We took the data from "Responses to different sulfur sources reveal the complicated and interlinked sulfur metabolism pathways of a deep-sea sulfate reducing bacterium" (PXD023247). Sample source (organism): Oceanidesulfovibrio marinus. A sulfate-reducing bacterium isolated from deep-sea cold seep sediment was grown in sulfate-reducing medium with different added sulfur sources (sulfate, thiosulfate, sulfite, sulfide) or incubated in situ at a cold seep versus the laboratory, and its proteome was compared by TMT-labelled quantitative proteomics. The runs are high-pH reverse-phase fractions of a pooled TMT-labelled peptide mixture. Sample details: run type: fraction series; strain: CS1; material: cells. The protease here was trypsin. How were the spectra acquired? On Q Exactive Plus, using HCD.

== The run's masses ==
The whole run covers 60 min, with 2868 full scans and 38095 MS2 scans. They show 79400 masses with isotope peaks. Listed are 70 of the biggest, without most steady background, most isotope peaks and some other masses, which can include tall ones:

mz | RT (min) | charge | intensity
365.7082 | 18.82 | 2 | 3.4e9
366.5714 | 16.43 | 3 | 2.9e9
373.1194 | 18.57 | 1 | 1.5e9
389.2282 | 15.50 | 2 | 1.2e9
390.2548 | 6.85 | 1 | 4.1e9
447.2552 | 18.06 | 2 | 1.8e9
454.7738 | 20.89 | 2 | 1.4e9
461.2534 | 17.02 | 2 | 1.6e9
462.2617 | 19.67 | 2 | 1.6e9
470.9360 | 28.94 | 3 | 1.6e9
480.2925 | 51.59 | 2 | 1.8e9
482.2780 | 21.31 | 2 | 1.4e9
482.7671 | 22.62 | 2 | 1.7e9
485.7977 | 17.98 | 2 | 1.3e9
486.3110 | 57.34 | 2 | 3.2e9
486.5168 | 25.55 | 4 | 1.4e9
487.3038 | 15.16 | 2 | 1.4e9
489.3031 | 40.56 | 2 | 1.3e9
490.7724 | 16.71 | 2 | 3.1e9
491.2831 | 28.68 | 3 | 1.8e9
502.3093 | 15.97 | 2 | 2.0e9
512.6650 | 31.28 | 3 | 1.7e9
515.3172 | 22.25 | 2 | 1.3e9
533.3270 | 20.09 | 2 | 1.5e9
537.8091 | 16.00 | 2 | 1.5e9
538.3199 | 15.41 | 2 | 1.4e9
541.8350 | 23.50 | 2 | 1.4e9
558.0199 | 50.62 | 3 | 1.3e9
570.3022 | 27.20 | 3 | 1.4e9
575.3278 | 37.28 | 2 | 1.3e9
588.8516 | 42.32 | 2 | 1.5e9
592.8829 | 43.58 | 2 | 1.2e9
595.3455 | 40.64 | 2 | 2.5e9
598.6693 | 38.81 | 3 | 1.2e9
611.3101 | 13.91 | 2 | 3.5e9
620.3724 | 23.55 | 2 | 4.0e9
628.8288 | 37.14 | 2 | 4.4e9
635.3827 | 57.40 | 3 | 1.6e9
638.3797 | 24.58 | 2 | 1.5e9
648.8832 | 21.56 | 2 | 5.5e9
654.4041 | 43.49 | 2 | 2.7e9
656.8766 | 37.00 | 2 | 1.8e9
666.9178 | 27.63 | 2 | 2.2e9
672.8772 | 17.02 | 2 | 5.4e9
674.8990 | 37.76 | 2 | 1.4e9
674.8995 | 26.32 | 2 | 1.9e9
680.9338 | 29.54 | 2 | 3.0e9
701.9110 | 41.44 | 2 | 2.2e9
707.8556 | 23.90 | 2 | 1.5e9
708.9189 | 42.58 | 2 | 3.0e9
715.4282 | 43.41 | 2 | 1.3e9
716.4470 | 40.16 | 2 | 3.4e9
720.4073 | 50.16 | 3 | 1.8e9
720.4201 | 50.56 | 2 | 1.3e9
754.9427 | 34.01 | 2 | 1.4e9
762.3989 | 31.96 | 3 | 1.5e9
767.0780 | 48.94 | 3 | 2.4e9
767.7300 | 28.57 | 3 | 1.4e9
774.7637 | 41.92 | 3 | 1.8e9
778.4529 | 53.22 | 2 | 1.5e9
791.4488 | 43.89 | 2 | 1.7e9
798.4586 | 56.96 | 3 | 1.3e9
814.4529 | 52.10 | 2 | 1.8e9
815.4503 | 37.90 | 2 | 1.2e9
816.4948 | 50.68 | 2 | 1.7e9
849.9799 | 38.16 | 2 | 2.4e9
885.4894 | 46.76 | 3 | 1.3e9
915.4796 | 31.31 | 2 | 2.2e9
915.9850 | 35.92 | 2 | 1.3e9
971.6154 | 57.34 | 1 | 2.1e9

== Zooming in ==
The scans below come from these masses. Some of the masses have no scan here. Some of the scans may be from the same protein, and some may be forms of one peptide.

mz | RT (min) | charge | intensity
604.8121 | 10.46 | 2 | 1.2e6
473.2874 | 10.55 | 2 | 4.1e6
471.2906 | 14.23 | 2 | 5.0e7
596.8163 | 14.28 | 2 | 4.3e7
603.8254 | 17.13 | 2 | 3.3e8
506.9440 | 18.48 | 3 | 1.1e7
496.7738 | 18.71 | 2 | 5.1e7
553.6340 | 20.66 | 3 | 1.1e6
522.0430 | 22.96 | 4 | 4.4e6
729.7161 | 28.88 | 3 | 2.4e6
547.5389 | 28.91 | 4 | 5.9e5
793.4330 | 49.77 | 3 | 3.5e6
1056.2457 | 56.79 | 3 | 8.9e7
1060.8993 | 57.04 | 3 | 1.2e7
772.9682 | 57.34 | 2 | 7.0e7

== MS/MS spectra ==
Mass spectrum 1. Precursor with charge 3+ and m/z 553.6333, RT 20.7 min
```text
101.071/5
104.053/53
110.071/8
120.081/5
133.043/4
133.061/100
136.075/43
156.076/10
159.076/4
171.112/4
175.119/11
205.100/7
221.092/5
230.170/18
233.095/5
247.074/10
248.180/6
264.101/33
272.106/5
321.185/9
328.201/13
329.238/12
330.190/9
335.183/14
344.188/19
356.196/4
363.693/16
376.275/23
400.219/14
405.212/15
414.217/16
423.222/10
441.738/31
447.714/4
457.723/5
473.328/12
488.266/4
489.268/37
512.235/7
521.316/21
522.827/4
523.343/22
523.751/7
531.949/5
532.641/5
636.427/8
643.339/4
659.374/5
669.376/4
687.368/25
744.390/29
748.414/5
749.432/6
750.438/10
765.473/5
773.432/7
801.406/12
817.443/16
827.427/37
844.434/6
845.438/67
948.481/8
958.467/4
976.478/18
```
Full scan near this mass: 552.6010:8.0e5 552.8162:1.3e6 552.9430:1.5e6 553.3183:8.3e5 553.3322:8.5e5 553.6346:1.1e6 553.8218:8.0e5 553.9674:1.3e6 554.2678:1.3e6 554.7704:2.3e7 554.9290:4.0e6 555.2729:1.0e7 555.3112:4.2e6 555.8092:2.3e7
Peak labels: 101.071 (immonium Q), 110.071 (immonium H), 120.081 (immonium F), 136.075 (immonium Y), 221.092 (b2), 230.170 (tag ion), 376.275 (y1), 447.714 (b8++), 512.235 (b9++), 523.343 (y2), 636.427 (y3), 669.376 (y9++), 748.414 (y11++), 765.473 (y4)
Top hit: YGTGHLHQELFK(tmt)
Match confidence: fairly confident, 90%
Source protein: CoA protein activase (DQK91_20115, A0A6P1ZAP5)

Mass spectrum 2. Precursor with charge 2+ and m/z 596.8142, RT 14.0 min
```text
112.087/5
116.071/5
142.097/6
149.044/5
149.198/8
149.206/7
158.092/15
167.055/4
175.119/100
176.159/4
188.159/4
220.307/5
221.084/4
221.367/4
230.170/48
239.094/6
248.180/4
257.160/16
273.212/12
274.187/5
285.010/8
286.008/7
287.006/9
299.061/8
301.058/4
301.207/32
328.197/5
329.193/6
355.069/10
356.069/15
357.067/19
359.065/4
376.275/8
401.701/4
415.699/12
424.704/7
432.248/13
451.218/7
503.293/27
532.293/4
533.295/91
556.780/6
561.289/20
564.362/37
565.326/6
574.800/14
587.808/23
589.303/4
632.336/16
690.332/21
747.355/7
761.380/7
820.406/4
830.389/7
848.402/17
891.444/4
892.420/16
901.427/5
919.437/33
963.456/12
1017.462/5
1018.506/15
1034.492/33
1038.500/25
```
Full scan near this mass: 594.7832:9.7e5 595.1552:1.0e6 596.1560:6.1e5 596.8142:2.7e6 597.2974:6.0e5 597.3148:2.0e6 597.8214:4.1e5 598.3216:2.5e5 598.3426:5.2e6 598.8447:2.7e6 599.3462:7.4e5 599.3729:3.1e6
Peak labels: 112.087 (immonium R-NH3), 158.092 (y1-NH3), 175.119 (y1), 230.170 (tag ion), 257.160 (y2-NH3), 273.212 (a1), 274.187 (y2), 301.207 (b1), 328.197 (y3-NH3), 432.248 (b2), 503.293 (y5), 533.295 (a3), 561.289 (b3), 587.808 (precursor-H2O++), 632.336 (y6), 690.332 (b4), 747.355 (b5), 761.380 (y7), 820.406 (a6), 830.389 (b6-H2O), 848.402 (b6), 891.444 (a7), 892.420 (y8), 901.427 (b7-H2O), 919.437 (b7), 1018.506 (b8)
Top hit: (tmt)-AMEEGTAVR
Match confidence: confident, 99%
Source protein: CoA protein activase (DQK91_20115, A0A6P1ZAP5)

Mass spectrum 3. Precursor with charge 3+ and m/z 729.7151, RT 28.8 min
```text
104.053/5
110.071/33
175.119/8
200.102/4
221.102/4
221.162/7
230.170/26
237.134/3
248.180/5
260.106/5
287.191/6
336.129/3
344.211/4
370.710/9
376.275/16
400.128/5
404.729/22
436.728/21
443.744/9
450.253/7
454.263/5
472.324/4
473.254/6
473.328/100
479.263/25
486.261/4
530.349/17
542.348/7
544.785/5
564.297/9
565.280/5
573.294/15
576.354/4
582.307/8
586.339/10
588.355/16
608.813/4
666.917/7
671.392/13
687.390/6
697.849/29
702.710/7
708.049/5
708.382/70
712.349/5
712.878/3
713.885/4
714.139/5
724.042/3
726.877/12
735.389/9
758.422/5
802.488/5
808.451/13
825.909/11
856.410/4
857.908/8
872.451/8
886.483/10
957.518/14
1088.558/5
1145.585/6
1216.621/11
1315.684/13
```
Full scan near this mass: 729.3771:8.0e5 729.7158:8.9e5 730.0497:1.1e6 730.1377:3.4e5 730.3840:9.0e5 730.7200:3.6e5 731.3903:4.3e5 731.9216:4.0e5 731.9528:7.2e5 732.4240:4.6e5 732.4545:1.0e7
Peak labels: 104.053 (immonium M), 110.071 (immonium H), 200.102 (int AQ), 230.170 (tag ion), 237.134 (int VH), 260.106 (int AMG), 344.211 (b1), 376.275 (y1), 400.128 (int HM(ox)D), 404.729 (y5-CH4SO++), 436.728 (y5++), 454.263 (y6-CH4SO++), 473.254 (b2), 473.328 (y2), 486.261 (y6++), 586.339 (b3), 588.355 (y3), 671.392 (y4-CH4SO), 687.390 (b4), 708.382 (precursor-CH4SO+++), 724.042 (precursor-NH3+++), 726.877 (b12++), 735.389 (y4), 758.422 (b5), 808.451 (y5-CH4SO), 857.908 (b14++), 872.451 (y5), 886.483 (b6), 957.518 (b7), 1088.558 (b8), 1145.585 (b9), 1216.621 (b10), 1315.684 (b11)
Top hit: (tmt)-NEITAQAMGAVHM(ox)DPK(tmt)
Match confidence: confident, 99%
Source protein: CoA protein activase (DQK91_20115, A0A6P1ZAP5)

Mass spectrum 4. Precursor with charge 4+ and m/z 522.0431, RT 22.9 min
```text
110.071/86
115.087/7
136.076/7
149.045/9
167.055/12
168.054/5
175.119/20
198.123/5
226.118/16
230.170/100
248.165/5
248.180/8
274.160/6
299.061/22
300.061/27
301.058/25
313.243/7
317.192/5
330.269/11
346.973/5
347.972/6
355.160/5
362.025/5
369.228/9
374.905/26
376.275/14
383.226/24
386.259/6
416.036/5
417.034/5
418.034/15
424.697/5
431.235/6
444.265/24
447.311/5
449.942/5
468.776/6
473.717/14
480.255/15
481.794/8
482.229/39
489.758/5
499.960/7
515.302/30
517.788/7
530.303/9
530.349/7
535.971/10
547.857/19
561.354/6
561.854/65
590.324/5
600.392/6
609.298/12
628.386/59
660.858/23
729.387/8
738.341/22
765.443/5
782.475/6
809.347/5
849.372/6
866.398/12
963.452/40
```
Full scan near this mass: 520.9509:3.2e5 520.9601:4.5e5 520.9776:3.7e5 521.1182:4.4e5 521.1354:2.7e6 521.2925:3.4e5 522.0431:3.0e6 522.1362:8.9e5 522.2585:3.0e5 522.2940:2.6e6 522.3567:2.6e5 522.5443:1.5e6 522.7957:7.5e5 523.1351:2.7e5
Peak labels: 110.071 (immonium H), 136.076 (immonium Y), 175.119 (y1), 198.123 (int PQ-CO), 226.118 (int PQ), 230.170 (tag ion), 317.192 (y3), 355.160 (int PQE), 374.905 (b6+++), 383.226 (b5++), 424.697 (y7-H2O++), 444.265 (b2), 449.942 (b8+++), 473.717 (y8-NH3++), 480.255 (y4), 482.229 (y8++), 515.302 (b3), 517.788 (precursor-NH3++++), 535.971 (b10+++), 561.854 (b6++), 590.324 (b11+++), 600.392 (a4), 609.298 (y5), 628.386 (b4), 660.858 (y9++), 729.387 (y10++), 738.341 (y6), 765.443 (b5), 849.372 (y7-NH3), 866.398 (y7), 963.452 (y8)
Top hit: (tmt)-VDALHK(tmt)PQEEYAAR
Match confidence: confident, 99%
Source protein: CoA protein activase (DQK91_20115, A0A6P1ZAP5)

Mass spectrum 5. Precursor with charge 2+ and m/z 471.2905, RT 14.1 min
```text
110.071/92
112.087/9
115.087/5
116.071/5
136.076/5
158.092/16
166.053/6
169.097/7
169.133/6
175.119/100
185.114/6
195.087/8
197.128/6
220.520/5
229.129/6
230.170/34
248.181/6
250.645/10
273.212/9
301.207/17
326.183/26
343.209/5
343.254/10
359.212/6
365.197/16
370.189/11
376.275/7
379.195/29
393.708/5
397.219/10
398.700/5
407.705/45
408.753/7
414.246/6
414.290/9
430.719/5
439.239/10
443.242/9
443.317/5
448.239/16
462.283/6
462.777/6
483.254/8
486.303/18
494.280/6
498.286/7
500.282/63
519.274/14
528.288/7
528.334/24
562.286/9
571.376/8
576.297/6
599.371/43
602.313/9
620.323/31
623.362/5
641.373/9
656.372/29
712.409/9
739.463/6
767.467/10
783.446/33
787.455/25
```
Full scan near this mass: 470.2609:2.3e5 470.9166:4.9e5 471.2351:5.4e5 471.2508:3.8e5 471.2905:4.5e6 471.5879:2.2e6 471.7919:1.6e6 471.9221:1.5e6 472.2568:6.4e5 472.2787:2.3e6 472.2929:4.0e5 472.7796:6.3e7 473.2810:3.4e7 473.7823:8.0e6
Peak labels: 112.087 (immonium R-NH3), 158.092 (y1-NH3), 175.119 (y1), 229.129 (y2-NH3), 230.170 (tag ion), 273.212 (a1), 301.207 (b1), 326.183 (y3-NH3), 343.209 (y3), 397.219 (y4-NH3), 414.246 (y4), 414.290 (b2), 462.283 (precursor-H2O++), 462.777 (precursor-NH3++), 528.288 (y5), 528.334 (b3), 571.376 (a4), 599.371 (b4), 641.373 (y6), 739.463 (a6), 767.467 (b6)
Top hit: (tmt)-ALNAPAR
Match confidence: confident, 99%
Source protein: CoA protein activase (DQK91_20115, A0A6P1ZAP5)

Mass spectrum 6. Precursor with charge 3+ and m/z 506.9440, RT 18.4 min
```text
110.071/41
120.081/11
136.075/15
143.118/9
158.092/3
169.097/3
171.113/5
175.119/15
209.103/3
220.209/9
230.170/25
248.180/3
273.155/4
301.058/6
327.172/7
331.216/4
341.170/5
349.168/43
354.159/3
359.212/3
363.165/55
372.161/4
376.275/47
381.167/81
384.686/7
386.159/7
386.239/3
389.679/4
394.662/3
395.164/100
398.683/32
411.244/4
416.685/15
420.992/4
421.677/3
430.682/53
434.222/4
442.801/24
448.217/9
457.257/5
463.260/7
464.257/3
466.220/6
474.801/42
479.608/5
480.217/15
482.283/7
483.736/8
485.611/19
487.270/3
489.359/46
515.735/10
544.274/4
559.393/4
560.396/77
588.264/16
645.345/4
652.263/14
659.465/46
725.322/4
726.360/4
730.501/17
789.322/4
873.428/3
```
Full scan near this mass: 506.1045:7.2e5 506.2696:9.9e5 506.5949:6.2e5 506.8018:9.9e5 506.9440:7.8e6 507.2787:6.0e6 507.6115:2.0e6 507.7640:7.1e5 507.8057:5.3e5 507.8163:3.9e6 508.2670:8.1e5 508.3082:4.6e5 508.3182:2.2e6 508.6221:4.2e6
Peak labels: 110.071 (immonium H), 143.118 (int AV-CO), 171.113 (int AV), 209.103 (int HA), 230.170 (tag ion), 376.275 (y1), 386.159 (b4-H2O++), 395.164 (b4++), 421.677 (b5-H2O++), 430.682 (b5++), 480.217 (b6++), 485.611 (precursor-CH4SO+++), 489.359 (y2), 515.735 (b7++), 560.396 (y3), 588.264 (b3-CH4SO), 652.263 (b3), 659.465 (y4), 725.322 (b4-CH4SO), 730.501 (y5), 789.322 (b4)
Top hit: (tmt)-M(ox)C(cam)DHAVALK(tmt)
Match confidence: confident, 99%
Source protein: CoA protein activase (DQK91_20115, A0A6P1ZAP5)

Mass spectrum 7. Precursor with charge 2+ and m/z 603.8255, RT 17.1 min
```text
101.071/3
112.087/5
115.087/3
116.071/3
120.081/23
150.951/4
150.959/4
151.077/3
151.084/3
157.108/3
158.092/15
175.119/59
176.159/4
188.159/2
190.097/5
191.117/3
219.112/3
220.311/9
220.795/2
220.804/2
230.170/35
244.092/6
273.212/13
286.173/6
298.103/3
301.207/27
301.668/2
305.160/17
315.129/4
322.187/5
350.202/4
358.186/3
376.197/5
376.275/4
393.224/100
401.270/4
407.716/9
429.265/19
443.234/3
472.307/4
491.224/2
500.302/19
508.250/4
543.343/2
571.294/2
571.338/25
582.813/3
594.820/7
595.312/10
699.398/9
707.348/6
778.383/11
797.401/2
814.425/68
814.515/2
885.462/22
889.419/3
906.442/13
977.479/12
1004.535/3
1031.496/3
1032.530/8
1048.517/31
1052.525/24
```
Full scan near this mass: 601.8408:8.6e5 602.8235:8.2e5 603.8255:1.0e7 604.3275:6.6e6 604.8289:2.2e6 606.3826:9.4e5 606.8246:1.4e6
Peak labels: 101.071 (immonium Q), 112.087 (immonium R-NH3), 120.081 (immonium F), 157.108 (y1-H2O), 158.092 (y1-NH3), 175.119 (y1), 191.117 (int AF-CO), 219.112 (int AF), 230.170 (tag ion), 244.092 (int QD), 273.212 (a1), 301.207 (b1), 305.160 (y2-NH3), 315.129 (int AQD), 322.187 (y2), 376.197 (y3-NH3), 393.224 (y3), 401.270 (a2), 429.265 (b2), 472.307 (a3), 491.224 (y4-NH3), 500.302 (b3), 508.250 (y4), 543.343 (a4), 571.338 (b4), 594.820 (precursor-H2O++), 595.312 (precursor-NH3++), 699.398 (b5), 707.348 (y6), 778.383 (y7), 797.401 (b6-NH3), 814.425 (b6), 885.462 (b7), 889.419 (y8-NH3), 906.442 (y8), 1004.535 (a8), 1032.530 (b8)
Top hit: (tmt)-AQAAQDAFR
Match confidence: confident, 99%
Source protein: CoA protein activase (DQK91_20115, A0A6P1ZAP5)

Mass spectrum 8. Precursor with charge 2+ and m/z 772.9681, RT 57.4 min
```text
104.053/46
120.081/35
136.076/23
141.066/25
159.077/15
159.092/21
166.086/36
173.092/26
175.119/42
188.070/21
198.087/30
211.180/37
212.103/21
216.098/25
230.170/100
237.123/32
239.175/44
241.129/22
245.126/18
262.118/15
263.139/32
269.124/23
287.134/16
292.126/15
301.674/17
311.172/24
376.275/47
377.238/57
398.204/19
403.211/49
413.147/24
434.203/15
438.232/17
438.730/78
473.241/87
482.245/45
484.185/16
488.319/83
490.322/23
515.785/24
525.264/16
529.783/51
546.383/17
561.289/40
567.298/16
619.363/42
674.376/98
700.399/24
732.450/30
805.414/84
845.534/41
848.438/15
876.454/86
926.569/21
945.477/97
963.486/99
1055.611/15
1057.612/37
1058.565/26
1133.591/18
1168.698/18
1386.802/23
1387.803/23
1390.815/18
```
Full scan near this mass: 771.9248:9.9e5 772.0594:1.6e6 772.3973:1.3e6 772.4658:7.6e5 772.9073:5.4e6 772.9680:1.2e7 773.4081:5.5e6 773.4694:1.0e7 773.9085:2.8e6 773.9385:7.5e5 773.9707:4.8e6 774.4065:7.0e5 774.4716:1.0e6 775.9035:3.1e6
Peak labels: 120.081 (immonium F), 175.119 (y1), 230.170 (tag ion), 245.126 (y2-NH3), 377.238 (b1), 488.319 (y4), 490.322 (b2), 619.363 (b3), 700.399 (y6), 732.450 (b4), 845.534 (b5), 926.569 (y8), 1055.611 (y9), 1057.612 (b7), 1168.698 (y10)
Top hit: (tmt)-FLEILPDLLSR
Match confidence: confident, 99%
Source protein: CoA protein activase (DQK91_20115, A0A6P1ZAP5)

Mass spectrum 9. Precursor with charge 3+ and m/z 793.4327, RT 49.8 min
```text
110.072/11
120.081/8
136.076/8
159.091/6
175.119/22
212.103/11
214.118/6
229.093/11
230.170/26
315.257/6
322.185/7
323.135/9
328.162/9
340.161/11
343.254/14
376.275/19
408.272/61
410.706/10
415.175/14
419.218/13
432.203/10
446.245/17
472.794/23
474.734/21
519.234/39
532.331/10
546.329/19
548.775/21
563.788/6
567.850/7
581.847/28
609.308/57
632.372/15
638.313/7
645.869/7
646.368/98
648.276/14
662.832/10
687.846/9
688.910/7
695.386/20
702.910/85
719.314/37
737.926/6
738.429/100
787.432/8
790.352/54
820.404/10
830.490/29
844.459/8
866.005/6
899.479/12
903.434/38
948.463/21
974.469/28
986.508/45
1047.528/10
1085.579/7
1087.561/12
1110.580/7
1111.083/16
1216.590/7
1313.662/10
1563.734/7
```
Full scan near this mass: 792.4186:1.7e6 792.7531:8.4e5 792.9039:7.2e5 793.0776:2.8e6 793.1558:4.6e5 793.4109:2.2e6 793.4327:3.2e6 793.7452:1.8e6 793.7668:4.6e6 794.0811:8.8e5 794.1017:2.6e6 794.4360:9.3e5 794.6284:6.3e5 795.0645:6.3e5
Peak labels: 120.081 (immonium F), 175.119 (y1), 230.170 (tag ion), 315.257 (a1), 343.254 (b1), 408.272 (b3++), 415.175 (y3-NH3), 432.203 (y3), 472.794 (b4++), 519.234 (y4), 546.329 (b5++), 581.847 (b6++), 646.368 (b7++), 648.276 (y5), 702.910 (b8++), 719.314 (y6), 738.429 (b9++), 787.432 (precursor-H2O+++), 790.352 (y7), 830.490 (b11++), 866.005 (b12++), 903.434 (y8), 974.469 (y9), 1087.561 (y10), 1216.590 (y11), 1563.734 (y14)
Top hit: (tmt)-IK(tmt)DEFAELALAAESPC(cam)R
Match confidence: confident, 99%
Source protein: CoA protein activase (DQK91_20115, A0A6P1ZAP5)

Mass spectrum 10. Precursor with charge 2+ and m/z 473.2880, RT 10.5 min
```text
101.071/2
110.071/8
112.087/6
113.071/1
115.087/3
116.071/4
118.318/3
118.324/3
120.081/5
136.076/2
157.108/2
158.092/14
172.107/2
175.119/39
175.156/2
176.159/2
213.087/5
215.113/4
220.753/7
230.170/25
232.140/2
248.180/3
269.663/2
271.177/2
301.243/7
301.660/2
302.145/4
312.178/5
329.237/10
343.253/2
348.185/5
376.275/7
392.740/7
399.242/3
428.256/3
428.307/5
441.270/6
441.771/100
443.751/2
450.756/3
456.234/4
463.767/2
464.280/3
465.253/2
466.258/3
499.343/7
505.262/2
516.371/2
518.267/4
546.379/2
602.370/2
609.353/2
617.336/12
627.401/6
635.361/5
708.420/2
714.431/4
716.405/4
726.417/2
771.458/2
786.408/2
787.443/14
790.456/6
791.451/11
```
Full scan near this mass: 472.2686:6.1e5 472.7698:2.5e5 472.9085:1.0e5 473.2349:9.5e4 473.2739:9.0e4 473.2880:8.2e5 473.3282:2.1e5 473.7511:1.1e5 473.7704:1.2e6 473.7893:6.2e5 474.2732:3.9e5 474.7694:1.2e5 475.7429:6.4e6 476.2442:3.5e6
Peak labels: 101.071 (immonium Q), 112.087 (immonium R-NH3), 157.108 (y1-H2O), 158.092 (y1-NH3), 175.119 (y1), 215.113 (y2-NH3), 230.170 (tag ion), 232.140 (y2), 301.243 (a1), 302.145 (y3-NH3), 329.237 (b1), 428.307 (b2), 464.280 (precursor-H2O++), 499.343 (b3), 518.267 (y5), 617.336 (y6), 627.401 (b4), 714.431 (b5), 771.458 (b6)
Top hit: (tmt)-VVAQSGR
Match confidence: confident, 99%
Source protein: CoA protein activase (DQK91_20115, A0A6P1ZAP5)

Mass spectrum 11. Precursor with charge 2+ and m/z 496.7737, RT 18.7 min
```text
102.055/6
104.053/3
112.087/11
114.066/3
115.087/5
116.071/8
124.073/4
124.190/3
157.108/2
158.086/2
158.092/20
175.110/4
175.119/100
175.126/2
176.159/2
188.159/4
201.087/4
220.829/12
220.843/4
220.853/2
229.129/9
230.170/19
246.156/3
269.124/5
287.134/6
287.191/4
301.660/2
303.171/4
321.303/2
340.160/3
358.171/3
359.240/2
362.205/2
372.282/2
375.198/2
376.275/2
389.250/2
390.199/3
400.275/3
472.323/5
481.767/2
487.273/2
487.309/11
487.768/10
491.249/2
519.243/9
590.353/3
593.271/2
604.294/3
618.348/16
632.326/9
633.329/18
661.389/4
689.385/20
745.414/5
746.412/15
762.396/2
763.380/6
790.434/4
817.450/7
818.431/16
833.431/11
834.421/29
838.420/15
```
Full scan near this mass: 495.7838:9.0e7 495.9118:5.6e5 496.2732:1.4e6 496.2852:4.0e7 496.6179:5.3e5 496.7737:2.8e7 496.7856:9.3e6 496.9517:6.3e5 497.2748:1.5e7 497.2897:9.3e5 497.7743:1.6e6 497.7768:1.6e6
Peak labels: 102.055 (immonium E), 104.053 (immonium M), 112.087 (immonium R-NH3), 157.108 (y1-H2O), 158.092 (y1-NH3), 175.119 (y1), 201.087 (int AE), 230.170 (tag ion), 287.134 (y2-NH3), 287.191 (b1), 358.171 (y3-NH3), 372.282 (a2), 375.198 (y3), 400.275 (b2), 487.309 (b3), 487.768 (precursor-H2O++), 590.353 (a4), 593.271 (y5), 618.348 (b4), 661.389 (a5), 689.385 (b5), 790.434 (a6), 818.431 (b6)
Top hit: (tmt)-GLSMAER
Match confidence: fairly confident, 95%
Source protein: CoA protein activase (DQK91_20115, A0A6P1ZAP5)

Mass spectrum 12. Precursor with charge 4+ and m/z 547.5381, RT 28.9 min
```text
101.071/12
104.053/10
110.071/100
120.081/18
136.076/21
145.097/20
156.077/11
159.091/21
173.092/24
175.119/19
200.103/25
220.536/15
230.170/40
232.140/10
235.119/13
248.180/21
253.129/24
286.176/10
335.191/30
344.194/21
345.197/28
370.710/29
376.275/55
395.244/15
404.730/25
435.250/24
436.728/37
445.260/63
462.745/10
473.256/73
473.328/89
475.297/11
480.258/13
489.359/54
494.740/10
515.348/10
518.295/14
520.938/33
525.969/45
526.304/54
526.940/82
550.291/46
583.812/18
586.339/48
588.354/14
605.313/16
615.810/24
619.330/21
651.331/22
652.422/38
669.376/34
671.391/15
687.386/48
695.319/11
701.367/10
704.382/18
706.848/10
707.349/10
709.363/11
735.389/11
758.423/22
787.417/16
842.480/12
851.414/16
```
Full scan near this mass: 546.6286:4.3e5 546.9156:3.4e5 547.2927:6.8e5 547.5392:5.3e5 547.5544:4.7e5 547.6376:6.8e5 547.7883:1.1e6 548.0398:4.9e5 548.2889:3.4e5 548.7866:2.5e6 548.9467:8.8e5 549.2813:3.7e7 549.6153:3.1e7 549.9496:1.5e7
Same neutral mass as scan 3, at another charge and at about the same time. The peaks in common include scan 3's b3, b4, b5, y1, y2, y3, y4 and y5++.
Peak labels: 101.071 (immonium Q), 104.053 (immonium M), 110.071 (immonium H), 145.097 (int TA-CO), 173.092 (int TA), 200.103 (int AQ), 230.170 (tag ion), 286.176 (int ITA), 376.275 (y1), 404.730 (y5-CH4SO++), 436.728 (y5++), 445.260 (a2), 473.256 (b2), 473.328 (y2), 518.295 (y8-CH4SO++), 550.291 (y8++), 583.812 (y9-CH4SO++), 586.339 (b3), 588.354 (y3), 615.810 (y9++), 619.330 (y10-CH4SO++), 651.331 (y10++), 669.376 (b4-H2O), 671.391 (y4-CH4SO), 687.386 (b4), 706.848 (y11-NH3++), 707.349 (y11-NH3++ isotope), 735.389 (y4), 758.423 (b5)
Top hit: (tmt)-NEITAQAMGAVHM(ox)DPK(tmt)
Match confidence: confident, 99%
Source protein: CoA protein activase (DQK91_20115, A0A6P1ZAP5)

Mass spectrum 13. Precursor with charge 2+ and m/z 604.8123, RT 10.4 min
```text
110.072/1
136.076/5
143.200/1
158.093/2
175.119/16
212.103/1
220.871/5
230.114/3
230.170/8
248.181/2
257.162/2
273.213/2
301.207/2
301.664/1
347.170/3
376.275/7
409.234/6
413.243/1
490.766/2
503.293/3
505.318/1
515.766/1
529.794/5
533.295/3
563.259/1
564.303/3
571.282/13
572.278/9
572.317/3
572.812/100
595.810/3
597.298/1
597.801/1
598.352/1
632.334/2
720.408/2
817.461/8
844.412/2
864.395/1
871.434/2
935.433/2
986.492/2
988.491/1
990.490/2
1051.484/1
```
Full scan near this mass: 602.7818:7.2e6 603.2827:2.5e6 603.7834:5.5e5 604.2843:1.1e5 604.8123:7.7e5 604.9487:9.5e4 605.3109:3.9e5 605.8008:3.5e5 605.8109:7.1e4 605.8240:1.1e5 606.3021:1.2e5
Against scan 2, the neutral mass is about 16.00 Da heavier. Shared peaks include scan 2's b1, y1, y5 and y6. Moved by the same mass: that scan's b6 to 864.395, b7 to 935.433.
Peak labels: 158.093 (y1-NH3), 175.119 (y1), 230.170 (tag ion), 257.162 (y2-NH3), 273.213 (a1), 301.207 (b1), 503.293 (y5), 572.812 (precursor-CH4SO++), 595.810 (precursor-H2O++), 632.334 (y6), 844.412 (y8-CH4SO), 864.395 (b6), 871.434 (b7-CH4SO), 935.433 (b7)
Top hit: (tmt)-AM(ox)EEGTAVR
Match confidence: fairly confident, 90%
Source protein: CoA protein activase (DQK91_20115, A0A6P1ZAP5)

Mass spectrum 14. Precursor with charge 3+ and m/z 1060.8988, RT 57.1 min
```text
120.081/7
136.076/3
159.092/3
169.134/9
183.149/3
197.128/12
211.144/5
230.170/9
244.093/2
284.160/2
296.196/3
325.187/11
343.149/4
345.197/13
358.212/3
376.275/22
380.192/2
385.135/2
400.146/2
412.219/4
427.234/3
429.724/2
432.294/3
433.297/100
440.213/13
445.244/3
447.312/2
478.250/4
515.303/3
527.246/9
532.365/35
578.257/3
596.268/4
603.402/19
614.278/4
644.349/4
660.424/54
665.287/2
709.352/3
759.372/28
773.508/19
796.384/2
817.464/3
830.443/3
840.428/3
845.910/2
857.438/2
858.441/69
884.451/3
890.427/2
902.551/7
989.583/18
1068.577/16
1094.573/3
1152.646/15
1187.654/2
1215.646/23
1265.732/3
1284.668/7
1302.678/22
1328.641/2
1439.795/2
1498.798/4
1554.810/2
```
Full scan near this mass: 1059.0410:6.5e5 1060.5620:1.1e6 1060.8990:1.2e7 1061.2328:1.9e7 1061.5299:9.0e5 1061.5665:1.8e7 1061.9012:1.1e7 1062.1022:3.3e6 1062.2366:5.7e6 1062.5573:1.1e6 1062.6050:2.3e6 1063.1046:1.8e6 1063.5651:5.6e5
Peak labels: 120.081 (immonium F), 136.076 (immonium Y), 169.134 (int VP-CO), 183.149 (int PL-CO), 197.128 (int VP), 211.144 (int PL), 230.170 (tag ion), 244.093 (int QD), 284.160 (int SPV), 325.187 (int PVQ), 345.197 (b1), 358.212 (int PLF), 376.275 (y1), 412.219 (int SPVQ), 433.297 (y2), 440.213 (int PVQD), 445.244 (int PLFS), 515.303 (b3), 527.246 (int PVQDS), 532.365 (y3), 603.402 (y4), 614.278 (int PVQDSS), 644.349 (b4), 660.424 (y5), 759.372 (b5), 773.508 (y6), 830.443 (a6), 840.428 (b6-H2O), 858.441 (b6), 902.551 (y7), 989.583 (y8), 1068.577 (b8), 1152.646 (y9), 1187.654 (a9), 1215.646 (b9), 1265.732 (y10), 1284.668 (b10-H2O), 1302.678 (b10), 1439.795 (y12), 1498.798 (b12), 1554.810 (y13)
Top hit: (tmt)-N(deam)GLEDVPLFSPVQDSSLYSELGAVGK(tmt)
Match confidence: confident, 99%
Source protein: CoA protein activase (DQK91_20115, A0A6P1ZAP5)

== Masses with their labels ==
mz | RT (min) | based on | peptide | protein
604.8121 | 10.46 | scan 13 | (tmt)-AM(ox)EEGTAVR | CoA protein activase (A0A6P1ZAP5)
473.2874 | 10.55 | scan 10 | (tmt)-VVAQSGR | CoA protein activase (A0A6P1ZAP5)
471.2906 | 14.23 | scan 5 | (tmt)-ALNAPAR | CoA protein activase (A0A6P1ZAP5)
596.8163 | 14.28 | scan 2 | (tmt)-AMEEGTAVR | CoA protein activase (A0A6P1ZAP5)
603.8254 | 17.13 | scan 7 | (tmt)-AQAAQDAFR | CoA protein activase (A0A6P1ZAP5)
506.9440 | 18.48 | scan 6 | (tmt)-M(ox)C(cam)DHAVALK(tmt) | CoA protein activase (A0A6P1ZAP5)
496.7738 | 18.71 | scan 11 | (tmt)-GLSMAER | CoA protein activase (A0A6P1ZAP5)
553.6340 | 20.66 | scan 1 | YGTGHLHQELFK(tmt) | CoA protein activase (A0A6P1ZAP5)
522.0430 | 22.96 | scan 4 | (tmt)-VDALHK(tmt)PQEEYAAR | CoA protein activase (A0A6P1ZAP5)
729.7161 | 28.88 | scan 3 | (tmt)-NEITAQAMGAVHM(ox)DPK(tmt) | CoA protein activase (A0A6P1ZAP5)
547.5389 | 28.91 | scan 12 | (tmt)-NEITAQAMGAVHM(ox)DPK(tmt) | CoA protein activase (A0A6P1ZAP5)
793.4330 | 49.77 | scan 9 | (tmt)-IK(tmt)DEFAELALAAESPC(cam)R | CoA protein activase (A0A6P1ZAP5)
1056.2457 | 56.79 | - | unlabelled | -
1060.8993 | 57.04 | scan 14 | (tmt)-N(deam)GLEDVPLFSPVQDSSLYSELGAVGK(tmt) | CoA protein activase (A0A6P1ZAP5)
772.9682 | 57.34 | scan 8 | (tmt)-FLEILPDLLSR | CoA protein activase (A0A6P1ZAP5)

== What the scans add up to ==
- Scans 1, 2, 3, 4, 5, 6, 7, 8, 9, 10, 11, 12, 13 and 14: 12 peptides of CoA protein activase (DQK91_20115, A0A6P1ZAP5). These scans cover residues 41-51, 260-268, 408-423, 473-489, 599-605, 662-675, 678-684, 814-825, 844-852, 1030-1036, 1045-1053 and 1137-1162 of its 1433 residues.